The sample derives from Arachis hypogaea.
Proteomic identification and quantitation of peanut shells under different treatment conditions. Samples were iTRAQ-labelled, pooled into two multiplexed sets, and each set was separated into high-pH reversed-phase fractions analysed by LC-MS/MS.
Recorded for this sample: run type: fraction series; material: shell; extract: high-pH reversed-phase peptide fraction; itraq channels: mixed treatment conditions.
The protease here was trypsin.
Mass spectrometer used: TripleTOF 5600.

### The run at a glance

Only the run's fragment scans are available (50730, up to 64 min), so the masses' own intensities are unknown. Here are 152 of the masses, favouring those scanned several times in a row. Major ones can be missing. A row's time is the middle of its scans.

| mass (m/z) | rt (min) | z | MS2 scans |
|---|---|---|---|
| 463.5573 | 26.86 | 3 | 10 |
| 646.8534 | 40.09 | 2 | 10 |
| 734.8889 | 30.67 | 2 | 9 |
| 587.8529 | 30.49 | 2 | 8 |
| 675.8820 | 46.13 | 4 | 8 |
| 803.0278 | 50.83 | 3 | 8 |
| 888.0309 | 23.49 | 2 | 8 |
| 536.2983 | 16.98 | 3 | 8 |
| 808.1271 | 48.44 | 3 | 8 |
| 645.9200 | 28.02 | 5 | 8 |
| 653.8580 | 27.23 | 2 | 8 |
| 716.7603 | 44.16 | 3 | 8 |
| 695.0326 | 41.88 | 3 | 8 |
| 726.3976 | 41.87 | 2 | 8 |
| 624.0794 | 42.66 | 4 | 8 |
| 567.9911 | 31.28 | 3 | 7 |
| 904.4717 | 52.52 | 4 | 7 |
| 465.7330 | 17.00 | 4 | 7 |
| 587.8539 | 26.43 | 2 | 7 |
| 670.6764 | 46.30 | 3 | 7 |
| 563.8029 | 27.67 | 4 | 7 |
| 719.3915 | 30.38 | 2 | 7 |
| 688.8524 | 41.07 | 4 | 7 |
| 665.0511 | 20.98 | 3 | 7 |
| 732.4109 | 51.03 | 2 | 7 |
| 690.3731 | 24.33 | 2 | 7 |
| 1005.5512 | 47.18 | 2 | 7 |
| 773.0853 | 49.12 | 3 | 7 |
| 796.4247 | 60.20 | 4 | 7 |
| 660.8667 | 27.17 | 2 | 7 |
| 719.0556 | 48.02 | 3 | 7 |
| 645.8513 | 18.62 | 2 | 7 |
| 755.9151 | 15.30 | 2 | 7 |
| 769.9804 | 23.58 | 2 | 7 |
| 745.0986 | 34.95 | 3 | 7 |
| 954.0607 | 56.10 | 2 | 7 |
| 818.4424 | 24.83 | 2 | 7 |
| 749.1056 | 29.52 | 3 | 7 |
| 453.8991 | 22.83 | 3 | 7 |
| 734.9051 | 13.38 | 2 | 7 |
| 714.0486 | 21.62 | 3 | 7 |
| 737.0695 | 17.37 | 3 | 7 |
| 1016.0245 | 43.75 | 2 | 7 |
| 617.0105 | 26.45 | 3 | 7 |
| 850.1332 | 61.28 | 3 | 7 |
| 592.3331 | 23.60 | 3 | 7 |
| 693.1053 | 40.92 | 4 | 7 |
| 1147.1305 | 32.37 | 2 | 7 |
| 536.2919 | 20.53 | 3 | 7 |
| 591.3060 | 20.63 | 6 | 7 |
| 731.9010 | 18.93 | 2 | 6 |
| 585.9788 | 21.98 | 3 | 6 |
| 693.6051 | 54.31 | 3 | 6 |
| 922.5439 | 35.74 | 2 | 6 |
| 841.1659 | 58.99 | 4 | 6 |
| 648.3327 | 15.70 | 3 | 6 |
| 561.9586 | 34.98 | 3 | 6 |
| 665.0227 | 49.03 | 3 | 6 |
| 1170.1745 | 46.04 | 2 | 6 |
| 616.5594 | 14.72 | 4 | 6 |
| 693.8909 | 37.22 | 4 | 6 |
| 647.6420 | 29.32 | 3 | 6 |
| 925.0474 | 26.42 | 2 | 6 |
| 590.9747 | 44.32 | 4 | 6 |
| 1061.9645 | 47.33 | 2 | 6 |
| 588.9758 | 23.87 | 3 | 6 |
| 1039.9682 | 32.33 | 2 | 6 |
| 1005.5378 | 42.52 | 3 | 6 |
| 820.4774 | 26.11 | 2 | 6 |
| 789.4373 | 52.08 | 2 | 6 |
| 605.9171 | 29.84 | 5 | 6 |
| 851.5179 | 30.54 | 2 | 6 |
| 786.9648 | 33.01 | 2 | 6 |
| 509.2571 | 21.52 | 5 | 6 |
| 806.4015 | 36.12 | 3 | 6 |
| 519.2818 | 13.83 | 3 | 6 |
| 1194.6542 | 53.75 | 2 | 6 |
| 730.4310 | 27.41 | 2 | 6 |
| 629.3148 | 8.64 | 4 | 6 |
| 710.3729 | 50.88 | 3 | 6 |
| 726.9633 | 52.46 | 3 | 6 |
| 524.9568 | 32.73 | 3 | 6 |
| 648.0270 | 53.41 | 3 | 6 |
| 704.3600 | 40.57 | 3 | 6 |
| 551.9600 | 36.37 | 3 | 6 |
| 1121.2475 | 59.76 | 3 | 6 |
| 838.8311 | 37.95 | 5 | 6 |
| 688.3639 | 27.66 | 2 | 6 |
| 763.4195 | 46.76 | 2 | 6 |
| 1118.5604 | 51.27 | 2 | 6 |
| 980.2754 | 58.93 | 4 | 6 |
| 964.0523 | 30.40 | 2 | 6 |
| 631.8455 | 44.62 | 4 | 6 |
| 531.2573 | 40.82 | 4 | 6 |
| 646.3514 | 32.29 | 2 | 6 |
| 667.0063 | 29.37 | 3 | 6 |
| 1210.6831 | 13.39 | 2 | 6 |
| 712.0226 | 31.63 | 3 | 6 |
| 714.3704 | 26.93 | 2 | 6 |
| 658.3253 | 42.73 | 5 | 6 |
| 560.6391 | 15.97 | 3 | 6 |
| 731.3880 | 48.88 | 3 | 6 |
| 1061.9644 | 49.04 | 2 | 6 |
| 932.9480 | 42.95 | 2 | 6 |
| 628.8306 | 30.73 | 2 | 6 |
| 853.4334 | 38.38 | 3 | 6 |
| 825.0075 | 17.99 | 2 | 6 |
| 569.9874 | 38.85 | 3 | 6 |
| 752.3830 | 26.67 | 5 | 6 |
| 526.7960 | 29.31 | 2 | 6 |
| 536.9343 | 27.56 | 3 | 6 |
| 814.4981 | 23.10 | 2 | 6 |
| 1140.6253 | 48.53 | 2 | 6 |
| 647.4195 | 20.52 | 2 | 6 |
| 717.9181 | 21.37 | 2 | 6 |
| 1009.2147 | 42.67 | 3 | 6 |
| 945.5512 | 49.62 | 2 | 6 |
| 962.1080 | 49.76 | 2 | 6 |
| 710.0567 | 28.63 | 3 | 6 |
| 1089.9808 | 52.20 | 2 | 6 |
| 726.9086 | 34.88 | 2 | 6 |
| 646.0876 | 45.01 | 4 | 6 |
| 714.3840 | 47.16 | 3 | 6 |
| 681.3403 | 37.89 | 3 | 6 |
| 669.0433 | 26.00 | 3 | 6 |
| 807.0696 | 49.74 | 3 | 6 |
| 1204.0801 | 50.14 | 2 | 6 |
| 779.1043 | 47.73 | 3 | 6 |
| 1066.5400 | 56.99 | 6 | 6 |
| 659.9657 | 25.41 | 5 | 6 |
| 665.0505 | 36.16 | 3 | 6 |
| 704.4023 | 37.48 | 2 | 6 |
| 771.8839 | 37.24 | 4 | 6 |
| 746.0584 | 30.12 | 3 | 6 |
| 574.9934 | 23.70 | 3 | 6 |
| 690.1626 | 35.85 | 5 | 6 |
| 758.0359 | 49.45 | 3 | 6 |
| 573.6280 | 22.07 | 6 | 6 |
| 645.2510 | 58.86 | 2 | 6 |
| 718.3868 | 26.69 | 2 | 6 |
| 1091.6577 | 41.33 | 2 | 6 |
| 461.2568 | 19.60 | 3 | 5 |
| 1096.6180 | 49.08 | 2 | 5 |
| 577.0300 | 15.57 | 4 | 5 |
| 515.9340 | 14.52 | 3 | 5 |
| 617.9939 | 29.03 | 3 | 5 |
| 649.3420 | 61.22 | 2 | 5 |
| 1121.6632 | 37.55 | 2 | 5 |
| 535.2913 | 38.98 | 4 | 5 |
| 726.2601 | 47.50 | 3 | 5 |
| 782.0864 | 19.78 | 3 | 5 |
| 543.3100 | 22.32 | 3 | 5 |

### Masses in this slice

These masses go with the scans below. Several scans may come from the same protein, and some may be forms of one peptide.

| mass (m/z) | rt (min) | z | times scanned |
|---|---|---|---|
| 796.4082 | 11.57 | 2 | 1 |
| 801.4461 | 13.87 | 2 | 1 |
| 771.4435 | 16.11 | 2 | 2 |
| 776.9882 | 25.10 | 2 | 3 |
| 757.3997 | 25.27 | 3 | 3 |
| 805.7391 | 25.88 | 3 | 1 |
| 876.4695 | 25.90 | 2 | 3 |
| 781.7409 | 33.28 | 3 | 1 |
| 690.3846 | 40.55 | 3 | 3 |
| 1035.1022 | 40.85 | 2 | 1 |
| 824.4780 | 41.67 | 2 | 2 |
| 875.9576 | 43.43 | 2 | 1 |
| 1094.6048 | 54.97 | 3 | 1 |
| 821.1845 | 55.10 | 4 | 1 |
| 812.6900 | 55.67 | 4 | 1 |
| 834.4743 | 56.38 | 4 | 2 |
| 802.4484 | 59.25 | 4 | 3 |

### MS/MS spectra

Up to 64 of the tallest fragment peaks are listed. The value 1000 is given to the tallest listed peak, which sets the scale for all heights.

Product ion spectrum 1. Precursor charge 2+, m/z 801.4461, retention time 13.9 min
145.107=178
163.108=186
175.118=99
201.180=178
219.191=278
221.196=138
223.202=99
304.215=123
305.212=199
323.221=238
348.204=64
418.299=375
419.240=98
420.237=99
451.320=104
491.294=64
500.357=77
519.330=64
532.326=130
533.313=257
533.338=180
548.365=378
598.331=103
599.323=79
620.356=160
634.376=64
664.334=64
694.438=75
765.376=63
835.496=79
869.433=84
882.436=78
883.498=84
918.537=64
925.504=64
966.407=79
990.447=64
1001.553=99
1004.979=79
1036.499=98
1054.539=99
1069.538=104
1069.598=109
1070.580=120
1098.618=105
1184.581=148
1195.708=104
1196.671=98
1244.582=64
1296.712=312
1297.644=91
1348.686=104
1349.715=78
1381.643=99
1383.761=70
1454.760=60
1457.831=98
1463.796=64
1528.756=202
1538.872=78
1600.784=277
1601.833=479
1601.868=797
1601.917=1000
Annotated peaks:
m/z 451.320: y1+
m/z 548.365: y2+
m/z 835.496: y5+
m/z 1069.598: y7+
m/z 418.299: b1+
m/z 620.356: b3+
m/z 882.436: b5+
m/z 1054.539: b7+
m/z 1601.917: parent+
m/z 305.212: cleaved tag
Top candidate: (+304.21)-IN(+0.98)SFDTAPK(+304.21)
Reliability: leaning, 80%
From: Oxysterol-binding protein (Ahy_B03g068376, A0A445A9I3), if the peptide is right

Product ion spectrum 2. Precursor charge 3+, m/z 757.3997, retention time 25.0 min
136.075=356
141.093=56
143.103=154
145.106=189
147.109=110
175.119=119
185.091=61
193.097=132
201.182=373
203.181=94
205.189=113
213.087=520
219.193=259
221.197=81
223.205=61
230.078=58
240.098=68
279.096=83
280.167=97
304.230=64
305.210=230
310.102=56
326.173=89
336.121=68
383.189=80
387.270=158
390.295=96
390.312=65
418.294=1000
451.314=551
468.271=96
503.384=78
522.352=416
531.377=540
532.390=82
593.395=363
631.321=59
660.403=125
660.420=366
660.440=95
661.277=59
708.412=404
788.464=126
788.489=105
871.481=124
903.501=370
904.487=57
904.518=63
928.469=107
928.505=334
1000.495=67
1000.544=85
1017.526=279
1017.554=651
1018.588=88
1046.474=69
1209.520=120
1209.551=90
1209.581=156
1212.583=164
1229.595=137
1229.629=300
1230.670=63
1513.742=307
Annotated peaks:
m/z 451.314: y1+
m/z 522.352: y2+
m/z 593.395: y3+
m/z 708.412: y4+
m/z 871.481: y5+
m/z 928.505: y6+
m/z 418.294: b1+
m/z 531.377: b2+
m/z 660.420: b3+
m/z 788.489: b4+
m/z 903.501: b5+
m/z 1017.554: b6+
m/z 1229.629: b8+
m/z 1000.544: b6-NH3+
m/z 1212.583: b8-NH3+
m/z 390.295: a1+
m/z 503.384: a2+
m/z 185.091: internal-PD-CO
m/z 213.087: internal-PD
m/z 230.078: internal-DN
m/z 279.096: internal-YD
m/z 383.189: internal-PDLG
m/z 661.277: internal-PDLGYD
m/z 136.075: imm Y
m/z 305.210: cleaved tag
Top candidate: (+304.21)-LLEQDNPDLGYDAAK(+304.21)
Reliability: confident, 99%
From: Chaperonin CPN60-2 (Ahy_A09g042888, A0A445BH25)

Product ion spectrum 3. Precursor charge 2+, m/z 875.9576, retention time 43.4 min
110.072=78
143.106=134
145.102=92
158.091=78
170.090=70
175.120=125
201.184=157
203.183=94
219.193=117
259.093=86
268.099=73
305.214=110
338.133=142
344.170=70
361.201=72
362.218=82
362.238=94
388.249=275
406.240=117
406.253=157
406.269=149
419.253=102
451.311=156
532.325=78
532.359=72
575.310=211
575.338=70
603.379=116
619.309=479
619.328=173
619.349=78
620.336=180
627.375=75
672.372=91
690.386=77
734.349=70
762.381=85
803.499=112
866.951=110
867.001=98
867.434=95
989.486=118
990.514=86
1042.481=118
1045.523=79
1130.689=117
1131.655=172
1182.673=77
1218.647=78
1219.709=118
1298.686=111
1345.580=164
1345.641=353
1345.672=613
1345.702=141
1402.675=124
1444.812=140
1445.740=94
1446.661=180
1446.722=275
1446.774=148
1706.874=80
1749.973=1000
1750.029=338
Annotated peaks:
m/z 175.120: y1+
m/z 361.201: y2+
m/z 575.338: y4+
m/z 1345.641: y11+
m/z 406.253: b1+
m/z 762.381: b5+
m/z 158.091: y1-NH3+
m/z 344.170: y2-NH3+
m/z 866.951: parent-H2O++
m/z 867.434: parent-NH3++
m/z 305.214: cleaved tag
Top candidate: (+304.21)-TPGSDIWDLTWR
Reliability: fairly confident, 90%
From: FAD-dependent oxidoreductase domain-containing protein 1 (Ahy_A07g035284, A0A445CDS4)

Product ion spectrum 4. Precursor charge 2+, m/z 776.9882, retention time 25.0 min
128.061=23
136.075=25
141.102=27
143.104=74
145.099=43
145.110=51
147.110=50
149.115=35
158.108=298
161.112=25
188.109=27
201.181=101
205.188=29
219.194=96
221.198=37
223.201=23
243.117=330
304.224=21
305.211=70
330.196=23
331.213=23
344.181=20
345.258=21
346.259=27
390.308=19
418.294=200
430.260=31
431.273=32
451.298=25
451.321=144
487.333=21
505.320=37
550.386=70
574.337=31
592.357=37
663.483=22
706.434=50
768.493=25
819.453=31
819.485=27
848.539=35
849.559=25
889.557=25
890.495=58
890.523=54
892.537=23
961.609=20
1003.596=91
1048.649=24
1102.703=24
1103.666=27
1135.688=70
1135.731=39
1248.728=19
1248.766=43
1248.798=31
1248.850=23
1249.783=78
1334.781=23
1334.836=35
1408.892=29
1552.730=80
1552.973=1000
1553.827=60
Annotated peaks:
m/z 451.321: y1+
m/z 550.386: y2+
m/z 663.483: y3+
m/z 848.539: y5+
m/z 1048.649: y7+
m/z 1135.688: y8+
m/z 418.294: b1+
m/z 505.320: b2+
m/z 592.357: b3+
m/z 819.485: b5+
m/z 890.523: b6+
m/z 1003.596: b7+
m/z 574.337: b3-H2O+
m/z 390.308: a1+
m/z 768.493: parent-NH3++
m/z 1552.973: parent+
m/z 305.211: cleaved tag
Top candidate: (+304.21)-ISSINAIVK(+304.21)
Reliability: confident, 98%
From: Chaperonin CPN60-2 (Ahy_A09g042888, A0A445BH25)

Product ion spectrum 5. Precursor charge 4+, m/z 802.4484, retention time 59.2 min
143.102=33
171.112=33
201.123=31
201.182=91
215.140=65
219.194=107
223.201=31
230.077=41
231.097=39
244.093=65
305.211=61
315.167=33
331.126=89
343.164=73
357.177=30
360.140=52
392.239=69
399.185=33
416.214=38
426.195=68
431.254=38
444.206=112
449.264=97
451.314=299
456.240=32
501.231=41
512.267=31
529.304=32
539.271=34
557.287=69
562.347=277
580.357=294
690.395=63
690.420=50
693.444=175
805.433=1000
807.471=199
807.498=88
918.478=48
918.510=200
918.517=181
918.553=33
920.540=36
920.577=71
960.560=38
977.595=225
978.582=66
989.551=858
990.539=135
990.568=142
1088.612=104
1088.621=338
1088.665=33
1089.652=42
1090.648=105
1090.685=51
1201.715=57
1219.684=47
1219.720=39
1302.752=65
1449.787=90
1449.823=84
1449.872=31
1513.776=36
Annotated peaks:
m/z 451.314: y1+
m/z 580.357: y2+
m/z 693.444: y3+
m/z 807.498: y4+
m/z 920.577: y5+
m/z 977.595: y6+
m/z 1090.685: y7+
m/z 1219.720: y8+
m/z 1449.823: y10+
m/z 392.239: b1+
m/z 449.264: b2+
m/z 562.347: b3+
m/z 690.420: b4+
m/z 805.433: b5+
m/z 918.517: b6+
m/z 989.551: b7+
m/z 1088.621: b8+
m/z 1201.715: b9+
m/z 1302.752: b10+
m/z 960.560: y6-NH3+
m/z 431.254: b2-H2O+
m/z 171.112: internal-GL
m/z 215.140: internal-LT
m/z 230.077: internal-GGD
m/z 231.097: internal-TE
m/z 244.093: internal-QD
m/z 331.126: internal-TGGD
m/z 357.177: internal-LQD
m/z 360.140: internal-TEE
m/z 305.211: cleaved tag
Top candidate: (+304.21)-SGLQDLAVLTGGDLITEELGLNLEK(+304.21)
Reliability: confident, 99%
From: Chaperonin CPN60-2 (Ahy_A09g042888, A0A445BH25)

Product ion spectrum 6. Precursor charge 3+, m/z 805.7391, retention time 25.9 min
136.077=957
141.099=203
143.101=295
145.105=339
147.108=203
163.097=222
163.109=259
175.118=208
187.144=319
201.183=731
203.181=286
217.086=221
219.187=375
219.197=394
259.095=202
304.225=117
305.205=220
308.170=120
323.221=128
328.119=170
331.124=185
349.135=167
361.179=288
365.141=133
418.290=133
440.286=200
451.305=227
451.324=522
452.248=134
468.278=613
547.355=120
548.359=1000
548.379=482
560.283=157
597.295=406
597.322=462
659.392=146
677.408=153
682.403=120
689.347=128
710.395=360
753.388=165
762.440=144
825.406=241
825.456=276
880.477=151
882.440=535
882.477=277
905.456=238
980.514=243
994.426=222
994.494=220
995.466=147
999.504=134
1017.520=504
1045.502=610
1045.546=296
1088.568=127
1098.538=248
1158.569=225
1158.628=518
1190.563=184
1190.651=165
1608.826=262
Annotated peaks:
m/z 451.324: y1+
m/z 548.379: y2+
m/z 677.408: y3+
m/z 980.514: y6+
m/z 468.278: b1+
m/z 597.322: b2+
m/z 710.395: b3+
m/z 882.440: b5+
m/z 1045.502: b6+
m/z 1158.569: b7+
m/z 659.392: y3-H2O+
m/z 440.286: a1+
m/z 682.403: a3+
m/z 1017.520: a6+
m/z 365.141: internal-YNS
m/z 136.077: imm Y
Top candidate: (+304.21)-YEIDGYIYNSSEEPK(+304.21)
Reliability: confident, 99%
From: Oxysterol-binding protein (Ahy_B03g068376, A0A445A9I3)

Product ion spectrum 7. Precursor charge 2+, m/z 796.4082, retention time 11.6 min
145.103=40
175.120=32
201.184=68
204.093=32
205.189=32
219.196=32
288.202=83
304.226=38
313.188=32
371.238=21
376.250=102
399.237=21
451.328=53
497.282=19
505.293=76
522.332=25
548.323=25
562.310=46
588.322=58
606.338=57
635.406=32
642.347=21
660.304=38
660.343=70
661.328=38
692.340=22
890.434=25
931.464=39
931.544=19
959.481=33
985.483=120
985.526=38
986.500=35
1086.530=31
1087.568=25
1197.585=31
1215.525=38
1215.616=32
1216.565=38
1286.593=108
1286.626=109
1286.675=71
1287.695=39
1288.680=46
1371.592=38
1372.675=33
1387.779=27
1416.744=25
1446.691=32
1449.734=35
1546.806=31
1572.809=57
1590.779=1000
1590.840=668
Annotated peaks:
m/z 175.120: y1+
m/z 288.202: y2+
m/z 660.343: y5+
m/z 985.483: y8+
m/z 1086.530: y9+
m/z 376.250: b1+
m/z 505.293: b2+
m/z 606.338: b3+
m/z 1416.744: b10+
m/z 399.237: y3-H2O+
m/z 1197.585: y10-H2O+
m/z 588.322: b3-H2O+
m/z 1286.593: b9-NH3+
Top candidate: (+304.21)-AETPIDENEIR picked at isotope +1
Reliability: confident, 99%
From: DNA/RNA-binding protein Alba-like domain-containing protein (Ahy_A06g026196, A0A445CJR0)

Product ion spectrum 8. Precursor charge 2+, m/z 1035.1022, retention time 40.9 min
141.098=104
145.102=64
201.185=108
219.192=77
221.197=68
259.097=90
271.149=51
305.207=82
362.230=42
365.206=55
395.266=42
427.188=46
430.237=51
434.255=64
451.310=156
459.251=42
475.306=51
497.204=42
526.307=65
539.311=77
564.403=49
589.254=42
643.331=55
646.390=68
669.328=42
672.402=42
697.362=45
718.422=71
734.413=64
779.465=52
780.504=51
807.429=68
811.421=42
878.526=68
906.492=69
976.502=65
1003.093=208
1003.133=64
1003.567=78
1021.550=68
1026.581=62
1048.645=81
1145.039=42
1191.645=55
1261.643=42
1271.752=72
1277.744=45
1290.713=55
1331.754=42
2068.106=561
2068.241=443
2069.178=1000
Annotated peaks:
m/z 451.310: y1+
m/z 564.403: y2+
m/z 1048.645: y7+
m/z 362.230: b1+
m/z 475.306: b2+
m/z 807.429: b5+
m/z 906.492: b6+
m/z 1191.645: b9+
m/z 1290.713: b10+
m/z 1003.093: parent-CH4SO++
m/z 1026.581: parent-NH3++
m/z 2069.178: parent+
Top candidate: (+304.21)-GINM(+15.99)AVDAVVTNLK(+304.21)
Reliability: fairly confident, 90%
From: Chaperonin CPN60-2 (Ahy_A09g042888, A0A445BH25)

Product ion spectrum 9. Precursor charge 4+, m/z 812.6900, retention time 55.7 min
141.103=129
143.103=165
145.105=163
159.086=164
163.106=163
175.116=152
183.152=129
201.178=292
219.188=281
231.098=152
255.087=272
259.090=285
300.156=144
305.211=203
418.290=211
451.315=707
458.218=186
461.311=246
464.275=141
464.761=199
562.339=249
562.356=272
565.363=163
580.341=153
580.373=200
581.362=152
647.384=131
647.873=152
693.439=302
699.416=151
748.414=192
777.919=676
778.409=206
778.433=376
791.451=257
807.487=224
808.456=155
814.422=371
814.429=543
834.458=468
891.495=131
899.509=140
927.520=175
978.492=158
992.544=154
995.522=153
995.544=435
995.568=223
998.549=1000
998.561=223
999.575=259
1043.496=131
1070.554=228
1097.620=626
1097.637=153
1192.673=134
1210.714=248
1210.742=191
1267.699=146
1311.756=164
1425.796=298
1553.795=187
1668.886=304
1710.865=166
Annotated peaks:
m/z 451.315: y1+
m/z 693.439: y3+
m/z 807.487: y4+
m/z 995.544: y6+
m/z 562.356: b3+
m/z 699.416: b4+
m/z 814.429: b5+
m/z 927.520: b6+
m/z 998.561: b7+
m/z 1097.620: b8+
m/z 1210.714: b9+
m/z 1311.756: b10+
m/z 1425.796: b12+
m/z 777.919: b13++
m/z 834.458: b14++
m/z 647.384: b10-H2O++
m/z 808.456: parent-NH3++++
m/z 300.156: internal-DLA
m/z 305.211: cleaved tag
Top candidate: (+304.21)-SGLHDLAVLTGGELITEELGMNLEK(+304.21)
Reliability: confident, 99%
From: a variant or close relative of Chaperonin CPN60-2 (Ahy_A09g042888, A0A445BH25)

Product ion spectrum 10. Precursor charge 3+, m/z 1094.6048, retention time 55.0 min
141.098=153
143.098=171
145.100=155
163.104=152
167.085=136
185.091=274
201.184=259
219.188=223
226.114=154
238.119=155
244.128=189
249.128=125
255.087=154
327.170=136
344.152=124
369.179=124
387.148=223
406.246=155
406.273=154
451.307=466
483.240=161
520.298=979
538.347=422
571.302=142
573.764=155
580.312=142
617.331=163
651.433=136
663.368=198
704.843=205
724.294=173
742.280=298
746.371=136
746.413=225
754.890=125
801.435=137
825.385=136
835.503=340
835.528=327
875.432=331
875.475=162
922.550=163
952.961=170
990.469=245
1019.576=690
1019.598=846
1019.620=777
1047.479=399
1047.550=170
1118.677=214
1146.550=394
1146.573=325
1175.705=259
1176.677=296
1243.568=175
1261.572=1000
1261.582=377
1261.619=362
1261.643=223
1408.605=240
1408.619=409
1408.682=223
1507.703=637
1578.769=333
Annotated peaks:
m/z 538.347: y2+
m/z 651.433: y3+
m/z 835.528: y5+
m/z 922.550: y6+
m/z 1019.598: y7+
m/z 1118.677: y8+
m/z 1175.705: y9+
m/z 520.298: b2+
m/z 746.413: b4+
m/z 875.432: b5+
m/z 990.469: b6+
m/z 1047.479: b7+
m/z 1146.550: b8+
m/z 1261.582: b9+
m/z 1507.703: b11+
m/z 1578.769: b12+
m/z 1243.568: b9-H2O+
m/z 244.128: internal-AAT
m/z 387.148: internal-DGVD
Top candidate: (+304.21)-TNPEEDGVDFVAATTAALGVPSPSLSK(+304.21)
Reliability: confident, 99%
From: MINDY deubiquitinase domain-containing protein (Ahy_B05g079158, A0A444Z918)

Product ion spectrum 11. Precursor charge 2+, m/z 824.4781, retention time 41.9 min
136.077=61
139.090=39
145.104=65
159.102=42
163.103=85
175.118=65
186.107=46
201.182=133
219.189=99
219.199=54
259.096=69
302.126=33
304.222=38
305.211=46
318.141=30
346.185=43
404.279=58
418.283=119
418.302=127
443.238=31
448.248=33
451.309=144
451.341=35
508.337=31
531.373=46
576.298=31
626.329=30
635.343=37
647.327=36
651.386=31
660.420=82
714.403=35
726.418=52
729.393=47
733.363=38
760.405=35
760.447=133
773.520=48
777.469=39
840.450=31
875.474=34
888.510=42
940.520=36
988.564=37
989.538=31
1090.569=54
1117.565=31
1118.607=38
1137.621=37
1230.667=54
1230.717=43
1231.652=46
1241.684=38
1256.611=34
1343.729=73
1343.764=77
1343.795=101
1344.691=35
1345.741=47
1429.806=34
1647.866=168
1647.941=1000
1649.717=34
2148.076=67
Annotated peaks:
m/z 175.118: y1+
m/z 448.248: y4+
m/z 875.474: y8+
m/z 1117.565: y10+
m/z 1230.667: y11+
m/z 418.302: b1+
m/z 531.373: b2+
m/z 660.420: b3+
m/z 773.520: b4+
m/z 1647.941: parent+
m/z 305.211: cleaved tag
Top candidate: (+304.21)-LLELDLAQSVSR
Reliability: fairly confident, 90%
From: Thioredoxin domain-containing protein (Ahy_B06g081145, A0A444YKB7)

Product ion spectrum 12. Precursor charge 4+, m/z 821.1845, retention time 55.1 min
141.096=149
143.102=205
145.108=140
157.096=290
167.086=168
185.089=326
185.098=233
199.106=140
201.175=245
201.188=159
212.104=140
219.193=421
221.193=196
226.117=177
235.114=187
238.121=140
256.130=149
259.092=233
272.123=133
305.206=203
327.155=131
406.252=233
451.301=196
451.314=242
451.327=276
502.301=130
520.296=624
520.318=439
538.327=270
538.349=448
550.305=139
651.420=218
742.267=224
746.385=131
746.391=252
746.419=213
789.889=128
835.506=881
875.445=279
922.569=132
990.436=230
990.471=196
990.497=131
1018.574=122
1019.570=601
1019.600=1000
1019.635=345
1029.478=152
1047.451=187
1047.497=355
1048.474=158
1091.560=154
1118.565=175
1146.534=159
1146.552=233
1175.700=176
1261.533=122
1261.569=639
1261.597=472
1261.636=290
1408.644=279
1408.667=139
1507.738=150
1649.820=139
The same neutral mass as scan 10, in a different charge state and at about the same time. Shared peaks include that scan's b6+, b7+, b8+, b9+, y2+, y6+, y7+ and y9+.
Annotated peaks:
m/z 451.314: y1+
m/z 538.349: y2+
m/z 835.506: y5+
m/z 922.569: y6+
m/z 1019.600: y7+
m/z 1175.700: y9+
m/z 406.252: b1+
m/z 520.296: b2+
m/z 746.391: b4+
m/z 875.445: b5+
m/z 990.471: b6+
m/z 1047.497: b7+
m/z 1146.552: b8+
m/z 1261.597: b9+
m/z 1408.644: b10+
m/z 1507.738: b11+
m/z 1649.820: b13+
m/z 502.301: b2-H2O+
m/z 1029.478: b7-H2O+
m/z 1118.565: a8+
m/z 272.123: internal-DGV
Top candidate: (+304.21)-TNPEEDGVDFVAATTAALGVPSPSLSK(+304.21)
Reliability: confident, 99%
From: MINDY deubiquitinase domain-containing protein (Ahy_B05g079158, A0A444Z918)

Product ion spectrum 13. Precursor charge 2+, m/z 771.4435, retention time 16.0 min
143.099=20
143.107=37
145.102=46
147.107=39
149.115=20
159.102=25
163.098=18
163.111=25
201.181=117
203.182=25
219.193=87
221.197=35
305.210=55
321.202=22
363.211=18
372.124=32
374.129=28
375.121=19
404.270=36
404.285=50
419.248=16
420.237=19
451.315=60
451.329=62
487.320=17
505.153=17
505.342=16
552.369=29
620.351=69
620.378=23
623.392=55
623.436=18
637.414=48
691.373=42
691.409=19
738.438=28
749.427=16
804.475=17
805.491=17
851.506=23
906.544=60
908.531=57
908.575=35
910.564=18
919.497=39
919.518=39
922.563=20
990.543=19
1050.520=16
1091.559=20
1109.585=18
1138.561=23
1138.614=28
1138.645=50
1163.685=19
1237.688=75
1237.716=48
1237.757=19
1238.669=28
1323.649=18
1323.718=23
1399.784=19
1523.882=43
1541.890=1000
Annotated peaks:
m/z 451.315: y1+
m/z 552.369: y2+
m/z 623.392: y3+
m/z 738.438: y4+
m/z 851.506: y5+
m/z 922.563: y6+
m/z 1138.614: y8+
m/z 404.285: b1+
m/z 620.351: b3+
m/z 804.475: b5+
m/z 919.497: b6+
m/z 990.543: b7+
m/z 487.320: b2-H2O+
m/z 1541.890: parent+
m/z 305.210: cleaved tag
Top candidate: (+304.21)-VTDALN(+0.98)ATK(+304.21)
Reliability: fairly confident, 90%
From: Chaperonin CPN60-2 (Ahy_A09g042888, A0A445BH25)

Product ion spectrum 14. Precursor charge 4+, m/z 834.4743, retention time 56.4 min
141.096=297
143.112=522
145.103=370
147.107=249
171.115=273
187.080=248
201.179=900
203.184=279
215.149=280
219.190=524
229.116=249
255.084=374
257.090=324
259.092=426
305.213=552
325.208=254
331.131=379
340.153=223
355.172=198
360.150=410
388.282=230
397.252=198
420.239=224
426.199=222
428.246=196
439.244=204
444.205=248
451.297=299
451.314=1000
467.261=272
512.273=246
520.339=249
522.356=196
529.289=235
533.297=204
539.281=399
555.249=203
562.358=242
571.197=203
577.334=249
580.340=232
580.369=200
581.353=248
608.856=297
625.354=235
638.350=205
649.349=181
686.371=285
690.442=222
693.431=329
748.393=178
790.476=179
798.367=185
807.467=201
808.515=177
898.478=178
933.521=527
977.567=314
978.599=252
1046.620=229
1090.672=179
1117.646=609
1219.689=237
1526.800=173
Compared with scan 5, the neutral mass is about 128.10 Da heavier. Shared peaks include scan 5's y1+, y2+, y3+ and y7+. Shifted by that mass: scan 5's b1+ to 520.339 (b2+ here), b3+ to 690.442 (b4+ here), b5+ to 933.521 (b6+ here), b6+ to 1046.620 (b7+ here), b7+ to 1117.646 (b8+ here).
Annotated peaks:
m/z 451.314: y1+
m/z 580.369: y2+
m/z 693.431: y3+
m/z 1090.672: y7+
m/z 520.339: b2+
m/z 690.442: b4+
m/z 933.521: b6+
m/z 467.261: b6++
m/z 1046.620: b7+
m/z 1117.646: b8+
m/z 608.856: b9++
m/z 562.358: y2-H2O+
m/z 790.476: y4-NH3+
m/z 305.213: cleaved tag
Top candidate: K(+304.21)SGLQDLAVLTGGDLITEELGLNLEK(+304.21)
Reliability: fairly confident, 90%
From: Chaperonin CPN60-2 (Ahy_A09g042888, A0A445BH25)

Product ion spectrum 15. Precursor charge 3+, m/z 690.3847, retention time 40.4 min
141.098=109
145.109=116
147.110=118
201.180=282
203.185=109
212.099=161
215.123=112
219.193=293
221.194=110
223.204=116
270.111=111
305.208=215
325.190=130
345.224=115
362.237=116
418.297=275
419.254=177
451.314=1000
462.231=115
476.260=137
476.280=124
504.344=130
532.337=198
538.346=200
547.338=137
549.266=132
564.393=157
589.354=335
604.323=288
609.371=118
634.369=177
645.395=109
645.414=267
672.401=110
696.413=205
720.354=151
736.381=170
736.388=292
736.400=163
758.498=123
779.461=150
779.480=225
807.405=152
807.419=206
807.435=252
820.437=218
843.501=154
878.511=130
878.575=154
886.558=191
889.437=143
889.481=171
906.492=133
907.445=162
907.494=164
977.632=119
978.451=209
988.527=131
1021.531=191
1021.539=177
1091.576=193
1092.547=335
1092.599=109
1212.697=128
Same neutral mass as scan 8, in a different charge state and at about the same time. Shared peaks include scan 8's b1+, b5+, b6+, y1+ and y2+.
Annotated peaks:
m/z 451.314: y1+
m/z 564.393: y2+
m/z 779.480: y4+
m/z 878.575: y5+
m/z 977.632: y6+
m/z 362.237: b1+
m/z 589.354: b3+
m/z 736.400: b4+
m/z 807.435: b5+
m/z 906.492: b6+
m/z 1021.531: b7+
m/z 1092.547: b8+
m/z 889.481: b6-NH3+
Top candidate: (+304.21)-GINM(+15.99)AVDAVVTNLK(+304.21)
Reliability: confident, 99%
From: Chaperonin CPN60-2 (Ahy_A09g042888, A0A445BH25)

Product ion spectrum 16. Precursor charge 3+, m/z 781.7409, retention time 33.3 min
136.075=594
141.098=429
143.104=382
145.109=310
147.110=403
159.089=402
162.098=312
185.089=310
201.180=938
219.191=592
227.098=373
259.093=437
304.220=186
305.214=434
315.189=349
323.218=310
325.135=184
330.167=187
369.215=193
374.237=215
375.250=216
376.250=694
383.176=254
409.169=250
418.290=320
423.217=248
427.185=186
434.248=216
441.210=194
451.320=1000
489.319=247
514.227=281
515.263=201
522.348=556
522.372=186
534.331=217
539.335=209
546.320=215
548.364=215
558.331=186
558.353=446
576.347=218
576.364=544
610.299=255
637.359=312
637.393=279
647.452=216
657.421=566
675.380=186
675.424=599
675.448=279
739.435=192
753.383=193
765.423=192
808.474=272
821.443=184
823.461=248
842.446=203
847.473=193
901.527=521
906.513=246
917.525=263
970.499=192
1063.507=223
Annotated peaks: -
Top candidate: no peptide assigned

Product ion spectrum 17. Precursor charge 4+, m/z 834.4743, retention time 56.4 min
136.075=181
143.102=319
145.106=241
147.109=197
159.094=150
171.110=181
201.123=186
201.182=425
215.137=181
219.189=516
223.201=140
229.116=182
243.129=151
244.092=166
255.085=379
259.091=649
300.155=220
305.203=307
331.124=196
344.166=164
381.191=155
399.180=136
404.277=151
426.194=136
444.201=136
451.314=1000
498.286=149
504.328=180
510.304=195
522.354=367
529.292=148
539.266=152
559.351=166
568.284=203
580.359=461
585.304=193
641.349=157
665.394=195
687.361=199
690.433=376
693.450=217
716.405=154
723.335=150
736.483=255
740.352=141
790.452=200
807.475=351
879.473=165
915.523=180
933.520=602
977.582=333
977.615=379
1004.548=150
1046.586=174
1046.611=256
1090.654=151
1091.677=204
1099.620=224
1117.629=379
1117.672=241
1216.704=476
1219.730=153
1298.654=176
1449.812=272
Same precursor as scan 14 and at about the same time. Shared peaks include that scan's b4+, b6+, b7+, y1+, y2+ and y7+.
Annotated peaks:
m/z 451.314: y1+
m/z 580.359: y2+
m/z 693.450: y3+
m/z 807.475: y4+
m/z 977.582: y6+
m/z 1090.654: y7+
m/z 1219.730: y8+
m/z 1449.812: y10+
m/z 690.433: b4+
m/z 933.520: b6+
m/z 1046.611: b7+
m/z 1117.672: b8+
m/z 1216.704: b9+
m/z 665.394: b10++
m/z 790.452: y4-NH3+
m/z 716.405: y10-H2O++
m/z 559.351: b3-H2O+
m/z 915.523: b6-H2O+
m/z 1099.620: b8-H2O+
m/z 300.155: internal-DLA
m/z 331.124: internal-TGGD
Top candidate: K(+304.21)SGLQDLAVLTGGDLITEELGLNLEK(+304.21)
Reliability: confident, 99%
From: Chaperonin CPN60-2 (Ahy_A09g042888, A0A445BH25)

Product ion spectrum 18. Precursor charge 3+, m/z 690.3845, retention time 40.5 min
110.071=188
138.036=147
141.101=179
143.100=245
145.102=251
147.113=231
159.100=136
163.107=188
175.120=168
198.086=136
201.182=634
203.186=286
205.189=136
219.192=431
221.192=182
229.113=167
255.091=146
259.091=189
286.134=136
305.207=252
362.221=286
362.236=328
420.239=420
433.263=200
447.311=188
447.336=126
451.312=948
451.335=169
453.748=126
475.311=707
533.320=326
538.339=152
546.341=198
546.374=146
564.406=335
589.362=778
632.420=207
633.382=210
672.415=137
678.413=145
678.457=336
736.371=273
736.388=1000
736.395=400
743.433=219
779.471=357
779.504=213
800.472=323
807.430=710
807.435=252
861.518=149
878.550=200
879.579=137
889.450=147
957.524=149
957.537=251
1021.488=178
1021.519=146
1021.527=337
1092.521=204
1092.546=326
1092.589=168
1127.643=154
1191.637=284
The same precursor as scan 15 and at about the same time. Recurring here: scan 15's b1+, b3+, b4+, b5+, b7+, b8+, y1+ and y2+.
Annotated peaks:
m/z 451.312: y1+
m/z 564.406: y2+
m/z 678.457: y3+
m/z 779.504: y4+
m/z 878.550: y5+
m/z 362.236: b1+
m/z 475.311: b2+
m/z 589.362: b3+
m/z 736.395: b4+
m/z 807.435: b5+
m/z 1021.527: b7+
m/z 1092.546: b8+
m/z 1191.637: b9+
m/z 861.518: y5-NH3+
m/z 743.433: b5-CH4SO+
m/z 957.537: b7-CH4SO+
m/z 1127.643: b9-CH4SO+
Top candidate: (+304.21)-GINM(+15.99)AVDAVVTNLK(+304.21)
Reliability: confident, 99%
From: Chaperonin CPN60-2 (Ahy_A09g042888, A0A445BH25)

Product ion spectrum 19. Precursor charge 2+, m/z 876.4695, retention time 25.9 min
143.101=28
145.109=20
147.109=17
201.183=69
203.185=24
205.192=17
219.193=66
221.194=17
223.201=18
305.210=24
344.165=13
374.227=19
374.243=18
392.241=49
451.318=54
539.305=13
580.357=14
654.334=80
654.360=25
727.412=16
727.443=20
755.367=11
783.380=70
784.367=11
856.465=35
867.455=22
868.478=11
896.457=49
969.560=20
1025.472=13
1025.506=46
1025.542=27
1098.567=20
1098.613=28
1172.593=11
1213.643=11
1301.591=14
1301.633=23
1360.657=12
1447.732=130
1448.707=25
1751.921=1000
Annotated peaks:
m/z 451.318: y1+
m/z 580.357: y2+
m/z 727.443: y3+
m/z 856.465: y4+
m/z 969.560: y5+
m/z 1098.613: y6+
m/z 1213.643: y7+
m/z 392.241: b1+
m/z 539.305: b2+
m/z 654.334: b3+
m/z 783.380: b4+
m/z 896.457: b5+
m/z 1025.506: b6+
m/z 1172.593: b7+
m/z 1301.633: b8+
m/z 867.455: parent-H2O++
m/z 1751.921: parent+
m/z 305.210: cleaved tag
Top candidate: (+304.21)-SFDEIEFEK(+304.21)
Reliability: confident, 99%
From: Gamma carbonic anhydrase 1 (Ahy_B06g086132, A0A444YWV3)

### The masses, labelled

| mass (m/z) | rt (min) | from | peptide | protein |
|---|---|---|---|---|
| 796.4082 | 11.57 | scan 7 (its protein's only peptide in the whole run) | (+304.21)-AETPIDENEIR picked at isotope +1 | DNA/RNA-binding protein Alba-like domain-containing protein (A0A445CJR0) (rests on one peptide) |
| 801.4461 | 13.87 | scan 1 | (+304.21)-IN(+0.98)SFDTAPK(+304.21) (uncertain) | Oxysterol-binding protein (A0A445A9I3), if the peptide is right |
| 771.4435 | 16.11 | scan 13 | (+304.21)-VTDALN(+0.98)ATK(+304.21) | Chaperonin CPN60-2 (A0A445BH25) |
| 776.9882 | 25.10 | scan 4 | (+304.21)-ISSINAIVK(+304.21) | Chaperonin CPN60-2 (A0A445BH25) |
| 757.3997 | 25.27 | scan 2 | (+304.21)-LLEQDNPDLGYDAAK(+304.21) | Chaperonin CPN60-2 (A0A445BH25) |
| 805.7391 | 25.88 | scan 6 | (+304.21)-YEIDGYIYNSSEEPK(+304.21) | Oxysterol-binding protein (A0A445A9I3) |
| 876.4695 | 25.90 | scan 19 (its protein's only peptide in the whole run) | (+304.21)-SFDEIEFEK(+304.21) | Gamma carbonic anhydrase 1 (A0A444YWV3) (rests on one peptide) |
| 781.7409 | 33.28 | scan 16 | unknown | - |
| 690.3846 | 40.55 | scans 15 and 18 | (+304.21)-GINM(+15.99)AVDAVVTNLK(+304.21) | Chaperonin CPN60-2 (A0A445BH25) |
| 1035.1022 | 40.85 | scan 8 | (+304.21)-GINM(+15.99)AVDAVVTNLK(+304.21) | Chaperonin CPN60-2 (A0A445BH25) |
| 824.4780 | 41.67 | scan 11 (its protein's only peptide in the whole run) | (+304.21)-LLELDLAQSVSR | Thioredoxin domain-containing protein (A0A444YKB7) (rests on one peptide) |
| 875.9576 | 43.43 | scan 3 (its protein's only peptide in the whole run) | (+304.21)-TPGSDIWDLTWR | FAD-dependent oxidoreductase domain-containing protein 1 (A0A445CDS4) (rests on one peptide) |
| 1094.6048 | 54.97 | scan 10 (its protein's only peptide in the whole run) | (+304.21)-TNPEEDGVDFVAATTAALGVPSPSLSK(+304.21) | MINDY deubiquitinase domain-containing protein (A0A444Z918) (rests on one peptide) |
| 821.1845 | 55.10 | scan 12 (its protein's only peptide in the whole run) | (+304.21)-TNPEEDGVDFVAATTAALGVPSPSLSK(+304.21) | MINDY deubiquitinase domain-containing protein (A0A444Z918) (rests on one peptide) |
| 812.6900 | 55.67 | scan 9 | (+304.21)-SGLHDLAVLTGGELITEELGMNLEK(+304.21) | a variant or close relative of Chaperonin CPN60-2 (A0A445BH25) |
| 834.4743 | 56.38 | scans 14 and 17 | K(+304.21)SGLQDLAVLTGGDLITEELGLNLEK(+304.21) | Chaperonin CPN60-2 (A0A445BH25) |
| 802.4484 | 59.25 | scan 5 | (+304.21)-SGLQDLAVLTGGDLITEELGLNLEK(+304.21) | Chaperonin CPN60-2 (A0A445BH25) |

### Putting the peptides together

- Scans 2, 4, 5, 8, 9, 13, 14, 15, 17 and 18: 7 peptides of Chaperonin CPN60-2 (Ahy_A09g042888, A0A445BH25) or of its close relatives.